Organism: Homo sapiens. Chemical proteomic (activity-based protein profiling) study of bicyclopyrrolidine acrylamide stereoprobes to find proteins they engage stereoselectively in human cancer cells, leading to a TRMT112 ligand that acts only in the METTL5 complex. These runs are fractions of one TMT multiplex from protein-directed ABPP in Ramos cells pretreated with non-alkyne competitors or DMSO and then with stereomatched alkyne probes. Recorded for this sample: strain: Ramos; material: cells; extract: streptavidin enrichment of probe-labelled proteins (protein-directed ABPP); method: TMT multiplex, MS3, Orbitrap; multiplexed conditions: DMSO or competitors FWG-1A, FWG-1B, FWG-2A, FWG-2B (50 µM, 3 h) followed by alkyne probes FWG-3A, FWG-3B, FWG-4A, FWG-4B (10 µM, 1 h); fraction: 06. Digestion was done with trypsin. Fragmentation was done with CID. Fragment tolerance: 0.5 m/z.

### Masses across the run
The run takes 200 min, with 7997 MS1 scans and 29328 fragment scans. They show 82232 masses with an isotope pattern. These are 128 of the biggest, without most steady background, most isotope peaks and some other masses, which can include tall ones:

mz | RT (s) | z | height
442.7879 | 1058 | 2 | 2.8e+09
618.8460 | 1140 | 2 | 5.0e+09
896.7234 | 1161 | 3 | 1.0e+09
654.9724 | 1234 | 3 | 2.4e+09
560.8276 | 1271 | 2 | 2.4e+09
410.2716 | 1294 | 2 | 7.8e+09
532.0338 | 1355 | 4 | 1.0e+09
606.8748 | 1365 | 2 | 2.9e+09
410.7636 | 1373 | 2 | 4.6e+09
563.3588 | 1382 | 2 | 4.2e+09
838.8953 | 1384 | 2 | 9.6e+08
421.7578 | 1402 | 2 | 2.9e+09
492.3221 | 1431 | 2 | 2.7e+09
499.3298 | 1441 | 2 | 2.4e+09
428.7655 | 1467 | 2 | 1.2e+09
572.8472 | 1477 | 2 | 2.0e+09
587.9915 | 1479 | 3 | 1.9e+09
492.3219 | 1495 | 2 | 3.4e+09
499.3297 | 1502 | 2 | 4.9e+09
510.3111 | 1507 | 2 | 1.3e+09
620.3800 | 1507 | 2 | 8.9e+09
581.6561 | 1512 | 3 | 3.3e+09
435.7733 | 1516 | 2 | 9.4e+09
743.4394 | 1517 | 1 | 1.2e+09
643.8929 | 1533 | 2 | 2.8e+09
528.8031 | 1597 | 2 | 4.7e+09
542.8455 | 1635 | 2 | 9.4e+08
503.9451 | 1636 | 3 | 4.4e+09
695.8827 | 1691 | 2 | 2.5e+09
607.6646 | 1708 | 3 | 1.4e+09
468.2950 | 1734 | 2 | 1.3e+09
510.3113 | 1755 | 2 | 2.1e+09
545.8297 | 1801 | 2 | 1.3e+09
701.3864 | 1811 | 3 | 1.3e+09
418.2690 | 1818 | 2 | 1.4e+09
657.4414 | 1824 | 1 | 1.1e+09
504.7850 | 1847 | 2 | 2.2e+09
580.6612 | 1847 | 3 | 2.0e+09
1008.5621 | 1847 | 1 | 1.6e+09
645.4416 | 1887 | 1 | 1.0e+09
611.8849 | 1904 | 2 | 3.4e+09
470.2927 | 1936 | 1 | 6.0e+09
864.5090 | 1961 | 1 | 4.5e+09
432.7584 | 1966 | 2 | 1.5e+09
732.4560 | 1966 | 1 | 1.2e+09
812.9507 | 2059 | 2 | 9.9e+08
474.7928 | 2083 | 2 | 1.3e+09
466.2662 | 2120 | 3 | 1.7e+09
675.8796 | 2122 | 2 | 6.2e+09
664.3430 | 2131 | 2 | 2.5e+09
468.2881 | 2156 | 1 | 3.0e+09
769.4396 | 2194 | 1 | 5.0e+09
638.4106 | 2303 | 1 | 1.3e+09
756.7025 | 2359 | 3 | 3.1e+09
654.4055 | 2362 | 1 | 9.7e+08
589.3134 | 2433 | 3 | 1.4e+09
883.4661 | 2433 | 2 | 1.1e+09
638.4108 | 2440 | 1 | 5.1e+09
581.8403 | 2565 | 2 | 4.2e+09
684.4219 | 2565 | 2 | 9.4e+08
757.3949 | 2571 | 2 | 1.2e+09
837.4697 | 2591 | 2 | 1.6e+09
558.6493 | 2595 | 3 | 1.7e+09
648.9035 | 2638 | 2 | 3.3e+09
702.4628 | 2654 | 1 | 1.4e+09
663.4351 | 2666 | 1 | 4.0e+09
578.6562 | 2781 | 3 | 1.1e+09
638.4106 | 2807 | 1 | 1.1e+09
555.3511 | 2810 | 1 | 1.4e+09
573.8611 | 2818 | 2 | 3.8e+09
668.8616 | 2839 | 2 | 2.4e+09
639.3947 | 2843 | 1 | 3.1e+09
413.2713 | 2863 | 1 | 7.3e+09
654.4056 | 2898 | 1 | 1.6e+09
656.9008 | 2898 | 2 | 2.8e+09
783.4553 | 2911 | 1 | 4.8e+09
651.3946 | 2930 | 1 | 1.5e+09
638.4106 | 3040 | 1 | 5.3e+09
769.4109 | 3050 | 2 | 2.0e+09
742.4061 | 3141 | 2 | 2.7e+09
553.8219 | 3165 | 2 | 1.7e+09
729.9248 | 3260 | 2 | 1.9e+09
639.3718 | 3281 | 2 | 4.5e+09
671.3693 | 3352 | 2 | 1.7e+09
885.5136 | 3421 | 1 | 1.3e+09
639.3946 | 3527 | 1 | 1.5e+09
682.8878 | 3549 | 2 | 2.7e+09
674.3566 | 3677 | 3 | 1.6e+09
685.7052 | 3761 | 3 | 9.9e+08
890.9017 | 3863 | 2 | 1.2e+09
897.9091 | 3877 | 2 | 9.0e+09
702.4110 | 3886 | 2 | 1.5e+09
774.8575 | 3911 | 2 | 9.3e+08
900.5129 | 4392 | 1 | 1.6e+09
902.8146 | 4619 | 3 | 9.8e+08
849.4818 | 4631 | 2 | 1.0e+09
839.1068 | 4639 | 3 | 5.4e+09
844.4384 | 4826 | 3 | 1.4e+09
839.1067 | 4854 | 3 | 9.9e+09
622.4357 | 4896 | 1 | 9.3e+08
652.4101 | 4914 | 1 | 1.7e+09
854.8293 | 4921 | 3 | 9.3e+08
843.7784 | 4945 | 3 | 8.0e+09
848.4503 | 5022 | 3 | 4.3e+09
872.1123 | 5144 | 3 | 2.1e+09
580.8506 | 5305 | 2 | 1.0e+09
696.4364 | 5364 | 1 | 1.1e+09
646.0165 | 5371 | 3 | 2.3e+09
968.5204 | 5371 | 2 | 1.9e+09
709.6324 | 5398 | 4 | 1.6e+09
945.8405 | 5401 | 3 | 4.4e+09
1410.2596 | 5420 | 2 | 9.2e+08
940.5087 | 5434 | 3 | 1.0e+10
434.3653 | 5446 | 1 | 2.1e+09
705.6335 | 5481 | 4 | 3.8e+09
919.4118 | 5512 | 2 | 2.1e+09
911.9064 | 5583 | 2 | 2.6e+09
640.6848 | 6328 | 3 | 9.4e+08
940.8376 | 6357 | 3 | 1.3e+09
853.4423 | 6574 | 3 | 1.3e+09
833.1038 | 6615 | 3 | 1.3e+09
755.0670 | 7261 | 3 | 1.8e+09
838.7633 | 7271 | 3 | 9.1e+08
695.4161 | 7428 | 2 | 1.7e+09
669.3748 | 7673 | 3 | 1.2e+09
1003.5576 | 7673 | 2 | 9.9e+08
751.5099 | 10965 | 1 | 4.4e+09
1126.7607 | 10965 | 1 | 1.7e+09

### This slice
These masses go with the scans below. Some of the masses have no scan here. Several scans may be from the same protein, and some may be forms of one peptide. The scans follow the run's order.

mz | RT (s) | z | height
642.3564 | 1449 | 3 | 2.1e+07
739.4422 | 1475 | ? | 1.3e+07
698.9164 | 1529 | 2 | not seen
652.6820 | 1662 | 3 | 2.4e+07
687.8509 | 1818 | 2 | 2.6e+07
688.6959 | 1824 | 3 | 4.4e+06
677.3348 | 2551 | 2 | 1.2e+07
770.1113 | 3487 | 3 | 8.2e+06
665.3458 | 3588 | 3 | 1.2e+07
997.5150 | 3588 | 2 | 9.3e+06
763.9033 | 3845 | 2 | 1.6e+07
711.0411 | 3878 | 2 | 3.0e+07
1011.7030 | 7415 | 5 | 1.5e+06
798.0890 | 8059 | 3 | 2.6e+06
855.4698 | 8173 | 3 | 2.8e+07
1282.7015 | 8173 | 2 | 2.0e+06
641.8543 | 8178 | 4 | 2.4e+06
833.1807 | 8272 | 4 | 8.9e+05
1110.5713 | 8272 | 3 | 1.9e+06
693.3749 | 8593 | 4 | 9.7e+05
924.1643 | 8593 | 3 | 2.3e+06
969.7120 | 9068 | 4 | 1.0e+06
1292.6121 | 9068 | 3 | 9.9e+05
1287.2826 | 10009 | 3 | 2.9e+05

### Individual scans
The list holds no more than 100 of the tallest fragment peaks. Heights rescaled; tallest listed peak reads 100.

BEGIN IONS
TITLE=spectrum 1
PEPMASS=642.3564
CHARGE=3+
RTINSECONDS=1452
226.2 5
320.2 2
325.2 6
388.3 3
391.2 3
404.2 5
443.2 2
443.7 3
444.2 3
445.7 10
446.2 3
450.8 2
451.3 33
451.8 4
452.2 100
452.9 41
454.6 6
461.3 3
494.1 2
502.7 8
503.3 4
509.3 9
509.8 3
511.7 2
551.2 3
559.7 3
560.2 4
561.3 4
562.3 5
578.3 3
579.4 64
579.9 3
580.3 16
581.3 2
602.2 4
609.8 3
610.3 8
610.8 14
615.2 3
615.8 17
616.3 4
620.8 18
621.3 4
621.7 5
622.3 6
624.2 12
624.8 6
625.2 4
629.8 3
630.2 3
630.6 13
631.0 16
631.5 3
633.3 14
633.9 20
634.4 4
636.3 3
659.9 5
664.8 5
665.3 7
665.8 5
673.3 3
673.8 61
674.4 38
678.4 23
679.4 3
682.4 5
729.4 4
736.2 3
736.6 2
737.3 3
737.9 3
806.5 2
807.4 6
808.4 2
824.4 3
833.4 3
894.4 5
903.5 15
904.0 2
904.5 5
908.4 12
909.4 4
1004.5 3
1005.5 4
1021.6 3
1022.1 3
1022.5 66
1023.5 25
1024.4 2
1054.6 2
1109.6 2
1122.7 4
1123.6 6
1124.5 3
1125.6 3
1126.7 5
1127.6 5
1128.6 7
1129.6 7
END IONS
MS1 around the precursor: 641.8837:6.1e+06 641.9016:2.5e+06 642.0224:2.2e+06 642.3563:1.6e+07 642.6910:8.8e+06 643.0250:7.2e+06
Labelled peaks:
| m/z | ion |
|---|---|
| 451.3 | y1 +K(+304.21) |
| 678.4 | y3 +IN |
| 806.5 | y4 +Q |
| 1022.5 | y6 +ES |
| 1123.6 | y7 +T |
| 631.0 | y8^2 +H |
| 674.4 | y9^2 +S |
| 578.3 | b3 +(+304.21)-SVS |
| 903.5 | b6 +SHT |
| 452.2 | b6^2 |
| 624.2 | b9^2 +ESQ |
| 679.4 | y3+i |
| 1023.5 | y6+i |
| 1124.5 | y7+i |
Peptide: (+304.21)-SVSSHTESQINK(+304.21) (0.98)

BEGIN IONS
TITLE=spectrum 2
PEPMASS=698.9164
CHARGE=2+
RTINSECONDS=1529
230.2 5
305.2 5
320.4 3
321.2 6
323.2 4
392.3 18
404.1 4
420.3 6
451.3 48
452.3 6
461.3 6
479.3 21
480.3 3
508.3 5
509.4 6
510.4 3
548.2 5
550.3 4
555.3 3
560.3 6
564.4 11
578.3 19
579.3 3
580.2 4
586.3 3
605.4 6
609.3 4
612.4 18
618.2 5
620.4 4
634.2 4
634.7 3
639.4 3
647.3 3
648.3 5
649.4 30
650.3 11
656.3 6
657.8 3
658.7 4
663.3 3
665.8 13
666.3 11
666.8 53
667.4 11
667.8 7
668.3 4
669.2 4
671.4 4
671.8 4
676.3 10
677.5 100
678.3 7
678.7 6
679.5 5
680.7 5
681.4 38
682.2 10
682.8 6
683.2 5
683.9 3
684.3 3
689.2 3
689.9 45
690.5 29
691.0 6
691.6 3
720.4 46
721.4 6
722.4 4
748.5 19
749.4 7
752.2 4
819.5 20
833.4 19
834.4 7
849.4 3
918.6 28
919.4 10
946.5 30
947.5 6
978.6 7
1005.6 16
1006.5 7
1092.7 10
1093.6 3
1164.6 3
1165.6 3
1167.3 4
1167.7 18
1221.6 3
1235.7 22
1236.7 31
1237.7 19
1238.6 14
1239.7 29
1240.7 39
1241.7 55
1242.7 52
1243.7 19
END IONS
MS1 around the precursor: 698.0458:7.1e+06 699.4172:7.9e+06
Labelled peaks:
| m/z | ion |
|---|---|
| 677.5 | y3 +PEK(+304.21) |
| 748.5 | y4 +A |
| 819.5 | y5 +A |
| 918.6 | y6 +V |
| 1005.6 | y7 +S |
| 392.3 | b1 +(+304.21)-S |
| 479.3 | b2 +S |
| 578.3 | b3 +V |
| 649.4 | b4 +A |
| 720.4 | b5 +A |
| 946.5 | b7 +PE |
| 461.3 | b2-18 |
| 560.3 | b3-18 |
| 550.3 | a3 |
| 451.3 | y1 or a2 |
| 689.9 | precursor-18^2 |
| 480.3 | b2+i |
| 579.3 | b3+i |
| 650.3 | b4+i |
| 721.4 | b5+i |
| 749.4 | y4+i |
| 919.4 | y6+i |
| 947.5 | b7+i |
| 1006.5 | y7+i |
Peptide: (+304.21)-SSVAAPEK(+304.21) (0.99)

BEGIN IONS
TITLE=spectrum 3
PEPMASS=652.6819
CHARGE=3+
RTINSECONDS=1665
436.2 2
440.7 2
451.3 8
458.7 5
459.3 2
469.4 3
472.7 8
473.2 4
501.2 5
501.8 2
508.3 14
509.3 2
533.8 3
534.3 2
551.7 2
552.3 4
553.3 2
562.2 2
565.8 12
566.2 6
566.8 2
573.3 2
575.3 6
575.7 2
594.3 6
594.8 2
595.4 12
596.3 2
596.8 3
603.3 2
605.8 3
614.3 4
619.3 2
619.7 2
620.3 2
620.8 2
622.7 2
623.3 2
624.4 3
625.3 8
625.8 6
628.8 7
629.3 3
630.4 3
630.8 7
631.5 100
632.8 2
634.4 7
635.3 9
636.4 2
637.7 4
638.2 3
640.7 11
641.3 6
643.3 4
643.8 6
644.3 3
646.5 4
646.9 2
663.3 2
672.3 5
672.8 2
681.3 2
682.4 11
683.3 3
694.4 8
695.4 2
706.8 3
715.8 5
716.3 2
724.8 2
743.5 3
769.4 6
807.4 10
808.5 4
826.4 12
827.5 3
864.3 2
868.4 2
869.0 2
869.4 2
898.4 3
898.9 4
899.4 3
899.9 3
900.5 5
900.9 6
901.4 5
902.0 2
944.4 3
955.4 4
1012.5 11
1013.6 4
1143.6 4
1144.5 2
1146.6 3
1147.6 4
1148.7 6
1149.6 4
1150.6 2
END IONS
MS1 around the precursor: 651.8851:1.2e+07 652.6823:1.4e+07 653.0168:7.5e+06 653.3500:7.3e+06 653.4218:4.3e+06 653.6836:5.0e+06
Labelled peaks:
| m/z | ion |
|---|---|
| 451.3 | y1 +K(+304.21) |
| 508.3 | y2 +G |
| 595.4 | y3 +S |
| 682.4 | y4 +S |
| 769.4 | y5 +S |
| 826.4 | y6 +G |
| 955.4 | y7 +E |
| 1012.5 | y8 +G |
| 631.5 | y10^2 +LH |
| 694.4 | b3 +(+304.21)-LM(+15.99)E |
| 807.4 | b4 +L |
| 944.4 | b5 +H |
| 565.8 | b7^2 +GE |
| 509.3 | y2+i |
| 596.3 | y3+i |
| 683.3 | y4+i |
| 695.4 | b3+i |
| 808.5 | b4+i |
| 827.5 | y6+i |
| 1013.6 | y8+i |
Peptide: (+304.21)-LM(+15.99)ELHGEGSSSGK(+304.21) (0.99)

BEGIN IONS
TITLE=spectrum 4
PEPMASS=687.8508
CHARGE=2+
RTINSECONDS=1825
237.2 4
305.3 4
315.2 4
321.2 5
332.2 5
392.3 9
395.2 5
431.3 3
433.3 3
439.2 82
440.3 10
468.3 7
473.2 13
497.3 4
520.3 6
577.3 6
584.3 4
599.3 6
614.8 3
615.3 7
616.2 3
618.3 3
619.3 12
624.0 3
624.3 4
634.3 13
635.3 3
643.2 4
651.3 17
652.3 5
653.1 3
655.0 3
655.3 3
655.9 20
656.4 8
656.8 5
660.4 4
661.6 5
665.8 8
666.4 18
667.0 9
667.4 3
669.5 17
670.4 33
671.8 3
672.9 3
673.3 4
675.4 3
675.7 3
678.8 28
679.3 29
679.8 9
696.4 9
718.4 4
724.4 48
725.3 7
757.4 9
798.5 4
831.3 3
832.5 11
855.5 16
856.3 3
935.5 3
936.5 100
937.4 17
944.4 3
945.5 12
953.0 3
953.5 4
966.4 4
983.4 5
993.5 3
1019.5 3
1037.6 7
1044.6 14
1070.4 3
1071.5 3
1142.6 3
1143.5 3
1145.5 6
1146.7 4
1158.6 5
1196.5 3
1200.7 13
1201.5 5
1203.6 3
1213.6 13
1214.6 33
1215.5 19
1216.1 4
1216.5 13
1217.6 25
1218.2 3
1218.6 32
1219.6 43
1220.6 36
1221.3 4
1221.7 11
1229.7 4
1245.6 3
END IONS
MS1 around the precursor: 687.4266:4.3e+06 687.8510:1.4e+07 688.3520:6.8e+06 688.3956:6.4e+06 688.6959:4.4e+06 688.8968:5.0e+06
Labelled peaks:
| m/z | ion |
|---|---|
| 439.2 | y3 +TYR |
| 651.3 | y5 +PD |
| 798.5 | y6 +F |
| 855.5 | y7 +G |
| 983.4 | y8 +Q |
| 392.3 | b1 +(+304.21)-S |
| 520.3 | b2 +Q |
| 577.3 | b3 +G |
| 724.4 | b4 +F |
| 936.5 | b6 +PD |
| 1037.6 | b7 +T |
| 1200.7 | b8 +Y |
| 321.2 | y2-17 |
| 634.3 | y5-17 |
| 1019.5 | b7-18 |
| 678.8 | precursor-18^2 |
| 440.3 | y3+i |
| 635.3 | y5-17+i |
| 652.3 | y5+i |
| 725.3 | b4+i |
| 856.3 | y7+i |
| 937.4 | b6+i |
| 1201.5 | b8+i |
Peptide: (+304.21)-SQGFPDTYR (0.99)

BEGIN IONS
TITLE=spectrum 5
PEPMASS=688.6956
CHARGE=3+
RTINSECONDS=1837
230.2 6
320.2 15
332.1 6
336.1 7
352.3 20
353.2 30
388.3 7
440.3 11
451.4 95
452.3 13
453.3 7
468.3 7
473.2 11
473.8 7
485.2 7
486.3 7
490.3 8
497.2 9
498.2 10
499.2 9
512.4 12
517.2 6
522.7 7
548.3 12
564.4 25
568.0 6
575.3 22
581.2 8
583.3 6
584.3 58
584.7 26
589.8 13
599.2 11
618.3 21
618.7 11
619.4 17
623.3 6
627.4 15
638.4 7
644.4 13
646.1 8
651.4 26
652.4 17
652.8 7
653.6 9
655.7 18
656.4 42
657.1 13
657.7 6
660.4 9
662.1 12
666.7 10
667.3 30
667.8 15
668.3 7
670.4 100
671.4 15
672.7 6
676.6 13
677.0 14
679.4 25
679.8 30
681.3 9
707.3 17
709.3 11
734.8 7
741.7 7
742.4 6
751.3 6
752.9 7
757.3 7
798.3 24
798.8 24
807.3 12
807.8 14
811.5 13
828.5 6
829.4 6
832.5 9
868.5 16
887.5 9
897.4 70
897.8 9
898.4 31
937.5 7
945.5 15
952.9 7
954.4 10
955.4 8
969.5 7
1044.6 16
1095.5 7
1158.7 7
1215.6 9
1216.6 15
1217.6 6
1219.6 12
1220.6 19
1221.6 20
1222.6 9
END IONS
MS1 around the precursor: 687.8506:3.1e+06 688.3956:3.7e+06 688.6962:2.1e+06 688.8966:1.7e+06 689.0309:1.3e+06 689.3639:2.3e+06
Labelled peaks:
| m/z | ion |
|---|---|
| 451.4 | y1 +K(+304.21) |
| 564.4 | y2 +L |
| 651.4 | y3 +S |
| 811.5 | y4 +C(+57.02) |
| 868.5 | y5 +G |
| 969.5 | y6 +T |
| 584.3 | y8^2 +PT |
| 681.3 | b4 |
| 897.4 | b6 +SE |
| 1095.5 | b8 +PT |
| 548.3 | b8^2 |
| 627.4 | b10^2 +TG |
| 707.3 | b11^2 +C(+57.02) |
| 807.3 | b13^2 +SL |
| 452.3 | y1+i |
Peptide: (+304.21)-STSTSEPTTGC(+57.02)SLK(+304.21) (0.99)

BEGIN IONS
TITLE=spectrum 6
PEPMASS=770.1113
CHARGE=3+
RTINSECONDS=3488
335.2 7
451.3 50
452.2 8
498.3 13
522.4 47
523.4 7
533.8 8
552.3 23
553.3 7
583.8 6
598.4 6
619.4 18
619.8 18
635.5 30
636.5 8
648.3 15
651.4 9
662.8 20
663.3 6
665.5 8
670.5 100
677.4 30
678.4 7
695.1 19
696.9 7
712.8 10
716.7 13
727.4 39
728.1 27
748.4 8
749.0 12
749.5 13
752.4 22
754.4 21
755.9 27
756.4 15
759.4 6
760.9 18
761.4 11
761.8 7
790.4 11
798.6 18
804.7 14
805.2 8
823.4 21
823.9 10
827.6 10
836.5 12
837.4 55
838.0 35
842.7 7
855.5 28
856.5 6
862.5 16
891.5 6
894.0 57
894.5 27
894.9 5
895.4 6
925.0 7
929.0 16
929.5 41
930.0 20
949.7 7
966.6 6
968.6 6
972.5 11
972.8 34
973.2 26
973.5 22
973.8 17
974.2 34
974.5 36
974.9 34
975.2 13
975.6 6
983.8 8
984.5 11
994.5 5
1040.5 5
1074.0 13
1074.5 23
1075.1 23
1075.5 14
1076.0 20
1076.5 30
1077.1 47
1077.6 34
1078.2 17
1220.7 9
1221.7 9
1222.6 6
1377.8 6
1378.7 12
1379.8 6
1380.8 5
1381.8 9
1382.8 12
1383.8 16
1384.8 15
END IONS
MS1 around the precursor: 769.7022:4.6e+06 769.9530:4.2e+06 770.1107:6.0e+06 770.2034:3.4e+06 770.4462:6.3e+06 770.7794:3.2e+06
Labelled peaks:
| m/z | ion |
|---|---|
| 451.3 | y1 +K(+304.21) |
| 522.4 | y2 +A |
| 635.5 | y3 +L |
| 798.6 | y4 +Y |
| 855.5 | y5 +G |
| 984.5 | y6 +E |
| 498.3 | b3^2 +(+304.21)-K(+304.21)EE |
| 598.4 | b5^2 +LS |
| 662.8 | b6^2 +E |
| 727.4 | b7^2 +E |
| 755.9 | b8^2 +G |
| 837.4 | b9^2 +Y |
| 894.0 | b10^2 +L |
| 929.5 | b11^2 +A |
| 966.6 | y6-18 |
| 452.2 | y1+i |
| 523.4 | y2+i |
| 636.5 | y3+i |
| 856.5 | y5+i |
Peptide: (+304.21)-K(+304.21)EELSEEGYLAK(+304.21) (0.99)

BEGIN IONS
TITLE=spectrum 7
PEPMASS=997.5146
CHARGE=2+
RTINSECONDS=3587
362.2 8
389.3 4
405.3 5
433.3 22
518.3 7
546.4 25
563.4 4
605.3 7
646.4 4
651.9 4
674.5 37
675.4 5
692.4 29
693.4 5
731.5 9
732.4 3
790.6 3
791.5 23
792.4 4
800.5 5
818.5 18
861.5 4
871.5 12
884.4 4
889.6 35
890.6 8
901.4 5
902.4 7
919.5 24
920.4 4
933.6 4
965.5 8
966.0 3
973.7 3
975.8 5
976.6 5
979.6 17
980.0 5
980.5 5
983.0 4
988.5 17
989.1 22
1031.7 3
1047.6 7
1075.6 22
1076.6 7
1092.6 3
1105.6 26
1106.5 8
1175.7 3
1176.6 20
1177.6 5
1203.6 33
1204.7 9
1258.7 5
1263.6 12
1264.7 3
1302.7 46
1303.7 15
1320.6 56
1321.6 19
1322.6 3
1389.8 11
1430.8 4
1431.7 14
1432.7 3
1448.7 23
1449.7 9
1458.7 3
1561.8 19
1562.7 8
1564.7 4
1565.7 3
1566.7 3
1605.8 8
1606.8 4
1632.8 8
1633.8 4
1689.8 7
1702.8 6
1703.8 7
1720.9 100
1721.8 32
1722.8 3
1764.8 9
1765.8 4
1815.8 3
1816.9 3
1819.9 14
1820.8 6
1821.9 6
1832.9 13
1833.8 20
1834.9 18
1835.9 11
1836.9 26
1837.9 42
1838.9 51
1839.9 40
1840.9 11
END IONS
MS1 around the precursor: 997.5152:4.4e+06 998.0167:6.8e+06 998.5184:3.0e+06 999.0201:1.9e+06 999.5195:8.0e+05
Labelled peaks:
| m/z | ion |
|---|---|
| 389.3 | y3 +DVR |
| 605.3 | y5 +SE |
| 692.4 | y6 +S |
| 791.5 | y7 +V |
| 919.5 | y8 +Q |
| 1105.6 | y9 +W |
| 1176.6 | y10 +A |
| 1263.6 | y11 +S |
| 1320.6 | y12 +G |
| 1448.7 | y13 +Q |
| 1561.8 | y14 +L |
| 1632.8 | y15 +A |
| 362.2 | b1 +(+304.21)-G |
| 433.3 | b2 +A |
| 546.4 | b3 +L |
| 674.5 | b4 +Q |
| 731.5 | b5 +G |
| 818.5 | b6 +S |
| 889.6 | b7 +A |
| 1075.6 | b8 +W |
| 1203.6 | b9 +Q |
| 1302.7 | b10 +V |
| 1389.8 | b11 +S |
| 1605.8 | b13 +SE |
| 1720.9 | b14 +D |
| 1819.9 | b15 +V |
| 901.4 | y8-18 |
| 902.4 | y8-17 |
| 1430.8 | y13-18 |
| 1431.7 | y13-17 |
| 800.5 | b6-18 |
| 871.5 | b7-18 |
| 1458.7 | b12-18 |
| 1702.8 | b14-18 |
| 405.3 | a2 |
| 646.4 | a4 |
| 790.6 | a6 |
| 861.5 | a7 |
| 1047.6 | a8 |
| 1175.7 | a9 |
| 988.5 | precursor-18^2 |
| 693.4 | y6+i |
| 732.4 | b5+i |
| 792.4 | y7+i |
| 890.6 | b7+i |
| 920.4 | y8+i |
| 1076.6 | b8+i |
| 1106.5 | y9+i |
| 1177.6 | y10+i |
| 1204.7 | b9+i |
| 1264.7 | y11+i |
| 1321.6 | y12+i |
| 1432.7 | y13-17+i |
| 1449.7 | y13+i |
| 1562.7 | y14+i |
| 1606.8 | b13+i |
| 1633.8 | y15+i |
| 1721.8 | b14+i |
| 1820.8 | b15+i |
Peptide: (+304.21)-GALQGSAWQVSSEDVR (0.99)

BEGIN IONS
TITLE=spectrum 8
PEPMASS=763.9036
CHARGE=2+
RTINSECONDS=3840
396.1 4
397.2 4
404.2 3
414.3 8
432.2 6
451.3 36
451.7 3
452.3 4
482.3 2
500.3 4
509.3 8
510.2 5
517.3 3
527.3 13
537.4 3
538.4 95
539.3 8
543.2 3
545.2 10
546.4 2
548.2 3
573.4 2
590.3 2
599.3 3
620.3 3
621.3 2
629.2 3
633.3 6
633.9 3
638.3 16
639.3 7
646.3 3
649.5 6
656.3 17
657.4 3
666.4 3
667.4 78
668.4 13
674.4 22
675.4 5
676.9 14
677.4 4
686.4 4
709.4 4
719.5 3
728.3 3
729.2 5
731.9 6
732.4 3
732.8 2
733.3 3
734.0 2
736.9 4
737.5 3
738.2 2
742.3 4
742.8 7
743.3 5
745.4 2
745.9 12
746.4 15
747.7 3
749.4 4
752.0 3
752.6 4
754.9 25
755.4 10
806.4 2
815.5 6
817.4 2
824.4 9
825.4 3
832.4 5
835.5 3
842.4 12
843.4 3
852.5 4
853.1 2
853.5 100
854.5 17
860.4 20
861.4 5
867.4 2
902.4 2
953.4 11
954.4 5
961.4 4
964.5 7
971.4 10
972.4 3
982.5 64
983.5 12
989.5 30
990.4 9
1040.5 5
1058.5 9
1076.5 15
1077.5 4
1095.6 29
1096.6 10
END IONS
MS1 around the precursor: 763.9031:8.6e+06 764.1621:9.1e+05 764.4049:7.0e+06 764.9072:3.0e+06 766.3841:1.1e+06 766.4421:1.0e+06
Labelled peaks:
| m/z | ion |
|---|---|
| 451.3 | y1 +K(+304.21) |
| 538.4 | y2 +S |
| 667.4 | y3 +E |
| 853.5 | y4 +W |
| 982.5 | y5 +E |
| 1095.6 | y6 +L |
| 676.9 | y9^2 +SGL |
| 432.2 | b5 |
| 545.2 | b6 +L |
| 674.4 | b7 +E |
| 860.4 | b8 +W |
| 989.5 | b9 +E |
| 1076.5 | b10 +S |
| 835.5 | y4-18 |
| 964.5 | y5-18 |
| 414.3 | b5-18 |
| 527.3 | b6-18 |
| 656.3 | b7-18 |
| 842.4 | b8-18 |
| 971.4 | b9-18 |
| 1058.5 | b10-18 |
| 754.9 | precursor-18^2 |
| 539.3 | y2+i |
| 546.4 | b6+i |
| 657.4 | b7-18+i |
| 668.4 | y3+i |
| 675.4 | b7+i |
| 843.4 | b8-18+i |
| 854.5 | y4+i |
| 861.4 | b8+i |
| 972.4 | b9-18+i |
| 983.5 | y5+i |
| 990.4 | b9+i |
| 1077.5 | b10+i |
| 1096.6 | y6+i |
Peptide: SSSGLLEWESK(+304.21) (0.99)

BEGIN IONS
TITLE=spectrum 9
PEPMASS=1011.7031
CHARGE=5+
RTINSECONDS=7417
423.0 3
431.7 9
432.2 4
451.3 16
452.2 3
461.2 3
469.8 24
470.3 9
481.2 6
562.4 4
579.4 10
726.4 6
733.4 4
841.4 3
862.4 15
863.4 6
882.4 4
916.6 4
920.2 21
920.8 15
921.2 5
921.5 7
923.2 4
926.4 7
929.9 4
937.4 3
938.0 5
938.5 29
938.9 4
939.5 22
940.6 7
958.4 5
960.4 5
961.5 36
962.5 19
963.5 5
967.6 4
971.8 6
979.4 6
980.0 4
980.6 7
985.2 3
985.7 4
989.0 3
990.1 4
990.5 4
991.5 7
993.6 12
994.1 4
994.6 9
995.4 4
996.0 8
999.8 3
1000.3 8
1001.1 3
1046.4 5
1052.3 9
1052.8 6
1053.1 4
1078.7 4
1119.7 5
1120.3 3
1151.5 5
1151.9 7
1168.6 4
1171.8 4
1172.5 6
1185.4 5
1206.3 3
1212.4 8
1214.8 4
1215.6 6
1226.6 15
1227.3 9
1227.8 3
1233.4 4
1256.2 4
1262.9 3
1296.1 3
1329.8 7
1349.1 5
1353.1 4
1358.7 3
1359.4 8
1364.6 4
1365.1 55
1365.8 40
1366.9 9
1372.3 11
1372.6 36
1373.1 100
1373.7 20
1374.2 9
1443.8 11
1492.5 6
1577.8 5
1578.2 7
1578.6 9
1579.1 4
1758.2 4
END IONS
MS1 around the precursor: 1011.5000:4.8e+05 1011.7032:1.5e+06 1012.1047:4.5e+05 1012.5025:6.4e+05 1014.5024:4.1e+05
Labelled peaks:
| m/z | ion |
|---|---|
| 451.3 | y1 +K(+304.21) |
| 579.4 | y2 +Q |
| 726.4 | y3 +F |
| 841.4 | y4 +D |
| 938.5 | y5 +P |
| 469.8 | y5^2 |
| 1168.6 | y7 +TE |
| 1365.1 | y30^3 |
| 733.4 | b4 |
| 862.4 | b5 +E |
| 431.7 | b5^2 |
| 961.5 | b6 +V |
| 1372.6 | b31^3 |
| 921.5 | y5-17 |
| 452.2 | y1+i |
| 863.4 | b5+i |
| 962.5 | b6+i |
Peptide: (+304.21)-EGNQEVPFDVPELWYEDEK(+304.21)HSLNSSSASTTEPDFQK(+304.21) isolated at M+2 (0.90)

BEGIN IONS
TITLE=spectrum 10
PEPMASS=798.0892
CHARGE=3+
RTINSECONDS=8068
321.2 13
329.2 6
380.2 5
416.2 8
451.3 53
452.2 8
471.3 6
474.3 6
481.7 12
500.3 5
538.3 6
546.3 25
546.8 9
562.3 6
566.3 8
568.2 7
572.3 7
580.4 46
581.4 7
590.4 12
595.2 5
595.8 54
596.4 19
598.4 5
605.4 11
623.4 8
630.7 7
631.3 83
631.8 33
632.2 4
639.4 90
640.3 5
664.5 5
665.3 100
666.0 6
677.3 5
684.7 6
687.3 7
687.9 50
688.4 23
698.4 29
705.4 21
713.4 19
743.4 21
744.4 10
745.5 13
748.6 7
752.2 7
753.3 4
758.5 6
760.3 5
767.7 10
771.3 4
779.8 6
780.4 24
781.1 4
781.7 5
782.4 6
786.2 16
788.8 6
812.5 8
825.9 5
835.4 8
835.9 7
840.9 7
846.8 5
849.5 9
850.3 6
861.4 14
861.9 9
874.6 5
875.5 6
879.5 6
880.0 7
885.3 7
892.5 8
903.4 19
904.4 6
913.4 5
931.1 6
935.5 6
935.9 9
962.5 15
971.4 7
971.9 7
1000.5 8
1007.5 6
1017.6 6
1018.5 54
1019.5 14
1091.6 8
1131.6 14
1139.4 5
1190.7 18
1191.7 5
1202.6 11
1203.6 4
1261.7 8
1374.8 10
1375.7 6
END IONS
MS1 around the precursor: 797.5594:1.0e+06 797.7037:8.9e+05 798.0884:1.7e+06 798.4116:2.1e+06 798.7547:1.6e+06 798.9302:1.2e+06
Labelled peaks:
| m/z | ion |
|---|---|
| 451.3 | y1 +K(+304.21) |
| 580.4 | y2 +E |
| 743.4 | y3 +Y |
| 903.4 | y4 +C(+57.02) |
| 1018.5 | y5 +D |
| 1131.6 | y6 +I |
| 1202.6 | y7 +A |
| 590.4 | b3 +(+304.21)-GDL |
| 677.3 | b4 +S |
| 849.5 | b6 +TA |
| 481.7 | b7^2 +L |
| 1091.6 | b8 +E |
| 546.3 | b8^2 |
| 1190.7 | b9 +V |
| 595.8 | b9^2 |
| 1261.7 | b10 +A |
| 631.3 | b10^2 |
| 1374.8 | b11 +I |
| 687.9 | b11^2 |
| 745.5 | b12^2 +D |
| 1000.5 | y5-18 |
| 572.3 | b3-18 |
| 962.5 | b7 or b15-18^2 |
| 452.2 | y1+i |
| 581.4 | y2+i |
| 744.4 | y3+i |
| 850.3 | b6+i |
| 904.4 | y4+i |
| 1019.5 | y5+i |
| 1191.7 | b9+i |
| 1203.6 | y7+i |
| 1375.7 | b11+i |
Peptide: (+304.21)-GDLSTALEVAIDC(+57.02)YEK(+304.21) (0.99)

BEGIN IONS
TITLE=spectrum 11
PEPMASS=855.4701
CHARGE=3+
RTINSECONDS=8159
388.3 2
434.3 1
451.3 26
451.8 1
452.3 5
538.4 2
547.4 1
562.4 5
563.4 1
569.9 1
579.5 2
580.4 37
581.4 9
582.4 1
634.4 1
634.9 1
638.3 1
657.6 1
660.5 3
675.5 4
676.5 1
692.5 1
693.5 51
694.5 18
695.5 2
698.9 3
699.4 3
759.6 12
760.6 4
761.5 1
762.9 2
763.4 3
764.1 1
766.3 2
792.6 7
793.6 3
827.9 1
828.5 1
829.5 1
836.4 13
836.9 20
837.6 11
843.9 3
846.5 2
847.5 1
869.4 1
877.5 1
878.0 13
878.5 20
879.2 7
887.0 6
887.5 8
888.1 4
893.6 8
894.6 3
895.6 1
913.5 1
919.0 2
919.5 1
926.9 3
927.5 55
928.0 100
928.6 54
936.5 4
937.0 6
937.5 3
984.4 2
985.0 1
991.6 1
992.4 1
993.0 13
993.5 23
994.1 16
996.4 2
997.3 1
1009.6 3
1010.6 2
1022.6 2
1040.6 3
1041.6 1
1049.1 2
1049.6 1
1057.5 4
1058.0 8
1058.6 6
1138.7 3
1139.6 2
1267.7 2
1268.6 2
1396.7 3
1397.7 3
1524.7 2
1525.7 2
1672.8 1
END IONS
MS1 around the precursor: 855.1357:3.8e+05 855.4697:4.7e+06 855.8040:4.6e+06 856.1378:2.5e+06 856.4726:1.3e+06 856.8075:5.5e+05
Labelled peaks:
| m/z | ion |
|---|---|
| 451.3 | y1 +K(+304.21) |
| 580.4 | y2 +E |
| 693.5 | y3 +L |
| 792.6 | y4 +V |
| 893.6 | y5 +T |
| 1040.6 | y6 +F |
| 660.5 | b3 +(+304.21)-ELL |
| 759.6 | b4 +V |
| 846.5 | b5 +S |
| 1138.7 | b7 +YE |
| 1267.7 | b8 +E |
| 1396.7 | b9 +E |
| 698.9 | b9^2 |
| 762.9 | b10^2 +Q |
| 836.9 | b11^2 +F |
| 887.0 | b12^2 +T |
| 936.5 | b13^2 +V |
| 993.5 | b14^2 +L |
| 562.4 | y2-18 |
| 675.5 | y3-18 |
| 878.0 | b12-18^2 |
| 928.0 | b13-18^2 |
| 563.4 | y2-18+i |
| 581.4 | y2+i |
| 676.5 | y3-18+i |
| 694.5 | y3+i |
| 760.6 | b4+i |
| 793.6 | y4+i |
| 847.5 | b5+i |
| 1041.6 | y6+i |
| 1139.6 | b7+i |
| 1268.6 | b8+i |
| 1397.7 | b9+i |
Peptide: (+304.21)-ELLVSYEEEQFTVLEK(+304.21) (0.99)

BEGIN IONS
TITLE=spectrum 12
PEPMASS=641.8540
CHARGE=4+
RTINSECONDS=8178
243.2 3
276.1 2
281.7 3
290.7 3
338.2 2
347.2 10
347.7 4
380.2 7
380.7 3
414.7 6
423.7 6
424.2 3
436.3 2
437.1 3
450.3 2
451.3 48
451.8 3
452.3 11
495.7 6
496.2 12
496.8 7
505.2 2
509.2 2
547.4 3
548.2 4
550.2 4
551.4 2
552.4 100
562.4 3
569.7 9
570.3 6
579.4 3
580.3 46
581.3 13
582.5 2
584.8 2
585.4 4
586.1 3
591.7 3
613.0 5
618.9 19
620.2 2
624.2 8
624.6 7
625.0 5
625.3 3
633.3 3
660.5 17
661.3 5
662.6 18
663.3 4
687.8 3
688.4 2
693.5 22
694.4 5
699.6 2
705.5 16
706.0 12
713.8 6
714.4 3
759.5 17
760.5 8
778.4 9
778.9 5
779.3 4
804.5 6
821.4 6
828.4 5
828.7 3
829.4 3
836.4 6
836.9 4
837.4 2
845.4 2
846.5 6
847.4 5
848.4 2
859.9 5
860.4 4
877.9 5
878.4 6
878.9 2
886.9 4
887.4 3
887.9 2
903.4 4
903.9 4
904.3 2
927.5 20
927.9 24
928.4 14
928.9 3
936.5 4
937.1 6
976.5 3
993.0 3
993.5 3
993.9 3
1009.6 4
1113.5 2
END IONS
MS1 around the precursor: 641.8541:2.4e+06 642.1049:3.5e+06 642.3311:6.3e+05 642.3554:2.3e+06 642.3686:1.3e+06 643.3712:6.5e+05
The same neutral mass as scan 11, at another charge and at about the same time. Recurring here: that scan's b3, b4, b5, y1, y2 and y3.
Labelled peaks:
| m/z | ion |
|---|---|
| 451.3 | y1 +K(+304.21) |
| 580.3 | y2 +E |
| 693.5 | y3 +L |
| 347.2 | y3^2 |
| 778.4 | y10^2 |
| 859.9 | y11^2 +Y |
| 903.4 | y12^2 +S |
| 547.4 | b2 +(+304.21)-EL |
| 660.5 | b3 +L |
| 759.5 | b4 +V |
| 846.5 | b5 +S |
| 569.7 | b7^2 +YE |
| 562.4 | y2-18 |
| 927.5 | b13-18^2 |
| 581.3 | y2+i |
| 661.3 | b3+i |
| 694.4 | y3+i |
| 760.5 | b4+i |
Peptide: (+304.21)-ELLVSYEEEQFTVLEK(+304.21) (0.99)

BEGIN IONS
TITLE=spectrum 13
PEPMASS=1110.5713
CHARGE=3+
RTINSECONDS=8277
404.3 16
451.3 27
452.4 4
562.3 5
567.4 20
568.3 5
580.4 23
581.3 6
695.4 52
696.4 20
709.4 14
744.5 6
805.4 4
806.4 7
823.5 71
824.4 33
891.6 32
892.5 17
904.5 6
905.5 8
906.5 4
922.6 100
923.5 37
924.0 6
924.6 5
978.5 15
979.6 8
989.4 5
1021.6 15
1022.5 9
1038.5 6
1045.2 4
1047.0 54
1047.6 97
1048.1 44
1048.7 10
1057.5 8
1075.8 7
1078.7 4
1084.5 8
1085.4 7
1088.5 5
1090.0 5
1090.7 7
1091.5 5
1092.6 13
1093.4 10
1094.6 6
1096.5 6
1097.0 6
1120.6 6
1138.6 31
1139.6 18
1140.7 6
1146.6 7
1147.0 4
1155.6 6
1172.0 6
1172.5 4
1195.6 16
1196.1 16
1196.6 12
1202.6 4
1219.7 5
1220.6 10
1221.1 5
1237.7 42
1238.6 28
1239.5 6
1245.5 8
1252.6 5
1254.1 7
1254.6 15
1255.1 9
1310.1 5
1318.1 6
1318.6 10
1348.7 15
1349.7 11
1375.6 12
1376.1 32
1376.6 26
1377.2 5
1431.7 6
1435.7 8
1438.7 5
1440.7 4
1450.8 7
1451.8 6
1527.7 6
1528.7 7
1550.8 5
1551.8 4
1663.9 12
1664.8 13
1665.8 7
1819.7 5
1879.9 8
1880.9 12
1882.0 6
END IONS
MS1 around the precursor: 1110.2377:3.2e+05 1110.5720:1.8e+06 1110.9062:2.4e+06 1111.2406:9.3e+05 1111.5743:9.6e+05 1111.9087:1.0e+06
Labelled peaks:
| m/z | ion |
|---|---|
| 451.3 | y1 +K(+304.21) |
| 580.4 | y2 +E |
| 709.4 | y3 +E |
| 823.5 | y4 +N |
| 922.6 | y5 +V |
| 1021.6 | y6 +V |
| 1237.7 | y8 +ES |
| 1450.8 | y10 +NV |
| 1096.5 | y17^2 |
| 1318.1 | y21^2 |
| 404.3 | b1 +(+304.21)-V |
| 567.4 | b2 +Y |
| 695.4 | b3 +Q |
| 891.6 | b5 +PV |
| 978.5 | b6 +S |
| 1138.6 | b7 +C(+57.02) |
| 1348.7 | b9 +PL |
| 1435.7 | b10 +S |
| 1550.8 | b11 +D |
| 1663.9 | b12 +L |
| 1879.9 | b14 +SE |
| 1047.0 | b16^2 +NV |
| 1254.6 | b20^2 |
| 1376.1 | b22^2 +NE |
| 562.3 | y2-18 |
| 805.4 | y4-18 |
| 904.5 | y5-18 |
| 905.5 | y5-17 |
| 1090.7 | y7-18 |
| 1219.7 | y8-18 |
| 1120.6 | b7-18 |
| 1195.6 | b19-18^2 |
| 452.4 | y1+i |
| 568.3 | b2+i |
| 581.3 | y2+i |
| 696.4 | b3+i |
| 824.4 | y4+i |
| 892.5 | b5+i |
| 906.5 | y5-17+i |
| 923.5 | y5+i |
| 979.6 | b6+i |
| 1022.5 | y6+i |
| 1091.5 | y7-18+i |
| 1139.6 | b7+i |
| 1238.6 | y8+i |
| 1349.7 | b9+i |
| 1451.8 | y10+i |
| 1551.8 | b11+i |
| 1664.8 | b12+i |
| 1880.9 | b14+i |
Peptide: (+304.21)-VYQPVSC(+57.02)PLSDLSENVESVVNEEK(+304.21) (0.99)

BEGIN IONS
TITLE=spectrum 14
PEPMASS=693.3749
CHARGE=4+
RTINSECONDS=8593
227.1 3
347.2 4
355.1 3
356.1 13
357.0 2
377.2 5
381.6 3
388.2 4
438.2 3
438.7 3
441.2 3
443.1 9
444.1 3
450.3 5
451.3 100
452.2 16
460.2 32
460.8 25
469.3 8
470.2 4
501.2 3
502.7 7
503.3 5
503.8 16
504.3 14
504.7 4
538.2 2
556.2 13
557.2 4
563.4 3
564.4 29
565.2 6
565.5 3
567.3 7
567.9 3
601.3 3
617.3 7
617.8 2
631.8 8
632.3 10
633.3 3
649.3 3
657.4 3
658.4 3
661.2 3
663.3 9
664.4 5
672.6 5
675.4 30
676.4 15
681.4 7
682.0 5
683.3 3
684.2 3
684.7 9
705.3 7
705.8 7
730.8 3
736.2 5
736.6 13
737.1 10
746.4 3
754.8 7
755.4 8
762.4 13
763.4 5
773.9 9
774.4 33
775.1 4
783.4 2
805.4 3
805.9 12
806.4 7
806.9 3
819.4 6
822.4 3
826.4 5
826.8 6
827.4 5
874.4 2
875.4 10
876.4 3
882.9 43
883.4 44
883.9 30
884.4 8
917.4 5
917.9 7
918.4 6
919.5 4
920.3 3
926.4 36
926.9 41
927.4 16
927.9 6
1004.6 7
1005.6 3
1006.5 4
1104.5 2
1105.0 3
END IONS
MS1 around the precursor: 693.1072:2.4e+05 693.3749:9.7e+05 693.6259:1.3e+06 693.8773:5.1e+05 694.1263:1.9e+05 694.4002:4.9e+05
Labelled peaks:
| m/z | ion |
|---|---|
| 451.3 | y1 +K(+304.21) |
| 564.4 | y2 +L |
| 822.4 | y4 +EE |
| 460.2 | y5^2 +P |
| 1006.5 | y6 +S |
| 503.8 | y6^2 |
| 681.4 | y9^2 +QNI |
| 663.3 | b3 +(+304.21)-QMV |
| 762.4 | b4 +V |
| 1004.6 | b6 +LE |
| 883.4 | b12^2 |
| 926.9 | b13^2 +S |
| 675.4 | y3-18 |
| 452.2 | y1+i |
| 565.2 | y2+i |
| 664.4 | b3+i |
| 763.4 | b4+i |
| 1005.6 | b6+i |
Peptide: (+304.21)-QMVVLEEEFQNISPEELK(+304.21) (0.99)

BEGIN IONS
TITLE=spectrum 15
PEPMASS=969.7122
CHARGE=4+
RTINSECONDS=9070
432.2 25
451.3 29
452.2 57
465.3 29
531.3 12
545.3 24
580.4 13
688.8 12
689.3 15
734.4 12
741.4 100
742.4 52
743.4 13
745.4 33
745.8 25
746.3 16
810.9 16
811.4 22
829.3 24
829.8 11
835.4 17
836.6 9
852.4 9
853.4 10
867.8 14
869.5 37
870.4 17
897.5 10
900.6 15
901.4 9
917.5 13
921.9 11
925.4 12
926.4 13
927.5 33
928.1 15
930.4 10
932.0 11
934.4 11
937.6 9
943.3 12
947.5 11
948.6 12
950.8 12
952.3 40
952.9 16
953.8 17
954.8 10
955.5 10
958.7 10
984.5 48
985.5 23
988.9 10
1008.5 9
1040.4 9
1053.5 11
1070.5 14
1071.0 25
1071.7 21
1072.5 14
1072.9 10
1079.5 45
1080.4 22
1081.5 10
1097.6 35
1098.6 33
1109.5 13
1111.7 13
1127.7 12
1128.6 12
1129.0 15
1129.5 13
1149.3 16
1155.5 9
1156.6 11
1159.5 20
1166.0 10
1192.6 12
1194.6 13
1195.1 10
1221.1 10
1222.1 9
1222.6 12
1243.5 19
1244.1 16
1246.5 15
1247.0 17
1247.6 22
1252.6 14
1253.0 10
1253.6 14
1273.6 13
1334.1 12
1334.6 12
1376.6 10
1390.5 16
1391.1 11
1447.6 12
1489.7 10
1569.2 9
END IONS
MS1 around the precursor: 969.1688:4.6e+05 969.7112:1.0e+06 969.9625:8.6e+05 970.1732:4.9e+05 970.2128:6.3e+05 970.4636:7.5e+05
Labelled peaks:
| m/z | ion |
|---|---|
| 432.2 | y3 +EQR |
| 545.3 | y4 +L |
| 741.4 | y6 +PV |
| 869.5 | y7 +Q |
| 984.5 | y8 +D |
| 1097.6 | y9 +L |
| 1129.0 | y18^2 |
| 452.2 | b1 +(+304.21)-M(+15.99) |
| 734.4 | b4 +PGQ |
| 835.4 | b5 +T |
| 1079.5 | b7 +ED |
| 1247.6 | b9 +PA |
| 1376.6 | b10 +E |
| 1489.7 | b11 +L |
| 745.4 | b11^2 |
| 988.9 | b15^2 |
| 1070.5 | b16^2 +Y |
| 852.4 | y7-17 |
| 531.3 | b2-18 |
| 1159.5 | b8-17 |
| 742.4 | y6+i |
| 870.4 | y7+i |
| 985.5 | y8+i |
| 1080.4 | b7+i |
Peptide: (+304.21)-M(+15.99)PGQTEDPAELMLENYDTM(+15.99)YLLDQPVLEQR (0.98)

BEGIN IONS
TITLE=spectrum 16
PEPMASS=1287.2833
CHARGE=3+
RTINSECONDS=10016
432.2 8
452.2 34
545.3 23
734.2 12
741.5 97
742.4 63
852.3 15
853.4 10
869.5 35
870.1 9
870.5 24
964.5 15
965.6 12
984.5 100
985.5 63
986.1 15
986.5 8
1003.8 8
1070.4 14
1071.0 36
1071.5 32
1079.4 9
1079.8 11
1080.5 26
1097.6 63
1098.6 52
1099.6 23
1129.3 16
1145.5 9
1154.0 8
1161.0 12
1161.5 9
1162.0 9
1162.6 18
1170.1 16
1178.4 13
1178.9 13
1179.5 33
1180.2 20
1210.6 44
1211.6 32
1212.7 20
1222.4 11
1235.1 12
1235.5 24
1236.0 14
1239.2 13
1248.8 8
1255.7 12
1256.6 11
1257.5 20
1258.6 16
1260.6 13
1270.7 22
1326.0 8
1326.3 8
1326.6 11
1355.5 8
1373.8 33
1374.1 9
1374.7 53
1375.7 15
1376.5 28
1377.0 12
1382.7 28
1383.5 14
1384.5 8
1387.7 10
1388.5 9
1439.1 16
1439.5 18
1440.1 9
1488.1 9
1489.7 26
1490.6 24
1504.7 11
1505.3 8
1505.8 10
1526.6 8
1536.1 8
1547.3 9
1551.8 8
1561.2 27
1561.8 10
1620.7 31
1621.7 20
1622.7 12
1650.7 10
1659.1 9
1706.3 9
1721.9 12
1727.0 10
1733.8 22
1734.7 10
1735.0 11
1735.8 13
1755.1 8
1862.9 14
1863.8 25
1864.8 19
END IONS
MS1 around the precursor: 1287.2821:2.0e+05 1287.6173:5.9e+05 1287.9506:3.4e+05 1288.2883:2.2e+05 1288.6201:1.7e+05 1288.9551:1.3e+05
Against scan 15, this peptide measures about 15.99 Da lighter. The peaks in common include that scan's b11, b16^2, y3, y4, y6, y7, y8 and y9.
Labelled peaks:
| m/z | ion |
|---|---|
| 432.2 | y3 +EQR |
| 545.3 | y4 +L |
| 741.5 | y6 +PV |
| 869.5 | y7 +Q |
| 984.5 | y8 +D |
| 1097.6 | y9 +L |
| 1210.6 | y10 +L |
| 1373.8 | y11 +Y |
| 1504.7 | y12 +M |
| 452.2 | b1 +(+304.21)-M(+15.99) |
| 964.5 | b6 |
| 1376.5 | b10 |
| 1489.7 | b11 +L |
| 1620.7 | b12 +M |
| 1733.8 | b13 +L |
| 1862.9 | b14 +E |
| 1071.0 | b16^2 +NY |
| 1439.1 | b22^2 |
| 1080.5 | y9-17 |
| 1235.1 | b19-18^2 |
| 985.5 | y8+i |
| 1098.6 | y9+i |
| 1211.6 | y10+i |
| 1490.6 | b11+i |
| 1621.7 | b12+i |
| 1734.7 | b13+i |
Peptide: (+304.21)-M(+15.99)PGQTEDPAELMLENYDTMYLLDQPVLEQR (0.98)

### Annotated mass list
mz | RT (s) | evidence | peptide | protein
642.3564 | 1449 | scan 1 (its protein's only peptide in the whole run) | (+304.21)-SVSSHTESQINK(+304.21) | AUNIP (rests on one peptide)
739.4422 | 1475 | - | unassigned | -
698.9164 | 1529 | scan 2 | (+304.21)-SSVAAPEK(+304.21) | SCAF11
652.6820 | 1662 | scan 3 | (+304.21)-LM(+15.99)ELHGEGSSSGK(+304.21) | RPS3A
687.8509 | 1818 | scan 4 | (+304.21)-SQGFPDTYR | DNMT1
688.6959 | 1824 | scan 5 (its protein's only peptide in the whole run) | (+304.21)-STSTSEPTTGC(+57.02)SLK(+304.21) | ZNF280C (rests on one peptide)
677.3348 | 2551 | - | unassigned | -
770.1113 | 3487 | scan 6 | (+304.21)-K(+304.21)EELSEEGYLAK(+304.21) | DNMT1
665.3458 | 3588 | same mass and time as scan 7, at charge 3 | (+304.21)-GALQGSAWQVSSEDVR | LAS1L
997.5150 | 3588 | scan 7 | (+304.21)-GALQGSAWQVSSEDVR | LAS1L
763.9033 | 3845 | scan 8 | SSSGLLEWESK(+304.21) | HNRNPL
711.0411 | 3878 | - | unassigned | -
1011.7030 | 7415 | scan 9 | (+304.21)-EGNQEVPFDVPELWYEDEK(+304.21)HSLNSSSASTTEPDFQK(+304.21) isolated at M+2 | LRPPRC
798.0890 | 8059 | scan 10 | (+304.21)-GDLSTALEVAIDC(+57.02)YEK(+304.21) | LRPPRC
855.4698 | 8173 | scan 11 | (+304.21)-ELLVSYEEEQFTVLEK(+304.21) | LAS1L
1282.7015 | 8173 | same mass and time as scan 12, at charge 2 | (+304.21)-ELLVSYEEEQFTVLEK(+304.21) | LAS1L
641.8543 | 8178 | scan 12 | (+304.21)-ELLVSYEEEQFTVLEK(+304.21) | LAS1L
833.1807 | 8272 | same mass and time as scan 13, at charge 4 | (+304.21)-VYQPVSC(+57.02)PLSDLSENVESVVNEEK(+304.21) | SCAF11
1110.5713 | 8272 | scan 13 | (+304.21)-VYQPVSC(+57.02)PLSDLSENVESVVNEEK(+304.21) | SCAF11
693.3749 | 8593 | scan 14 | (+304.21)-QMVVLEEEFQNISPEELK(+304.21) | GMFG
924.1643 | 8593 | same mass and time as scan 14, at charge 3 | (+304.21)-QMVVLEEEFQNISPEELK(+304.21) | GMFG
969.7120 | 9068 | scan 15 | (+304.21)-M(+15.99)PGQTEDPAELMLENYDTM(+15.99)YLLDQPVLEQR | LAS1L
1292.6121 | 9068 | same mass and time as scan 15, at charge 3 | (+304.21)-M(+15.99)PGQTEDPAELMLENYDTM(+15.99)YLLDQPVLEQR | LAS1L
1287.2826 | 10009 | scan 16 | (+304.21)-M(+15.99)PGQTEDPAELMLENYDTMYLLDQPVLEQR | LAS1L

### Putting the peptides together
- Scans 2 and 13: 2 peptides of Protein SCAF11 (SCAF11, Q99590). These scans cover residues 392-399 and 560-583 of its 1463 residues.
- Scans 4 and 6: 2 peptides of DNA (cytosine-5)-methyltransferase 1 (DNMT1, P26358). These scans cover residues 70-81 and 1556-1564 of its 1616 residues.
- Scans 7, 11, 12, 15 and 16: 3 peptides of Ribosomal biogenesis protein LAS1L (LAS1L, Q9Y4W2). These scans cover residues 271-286, 631-646 and 655-684 of its 734 residues.
- Scans 9 and 10: 2 peptides of Leucine-rich PPR motif-containing protein, mitochondrial (LRPPRC, P42704). These scans cover residues 836-851 and 1002-1037 of its 1394 residues.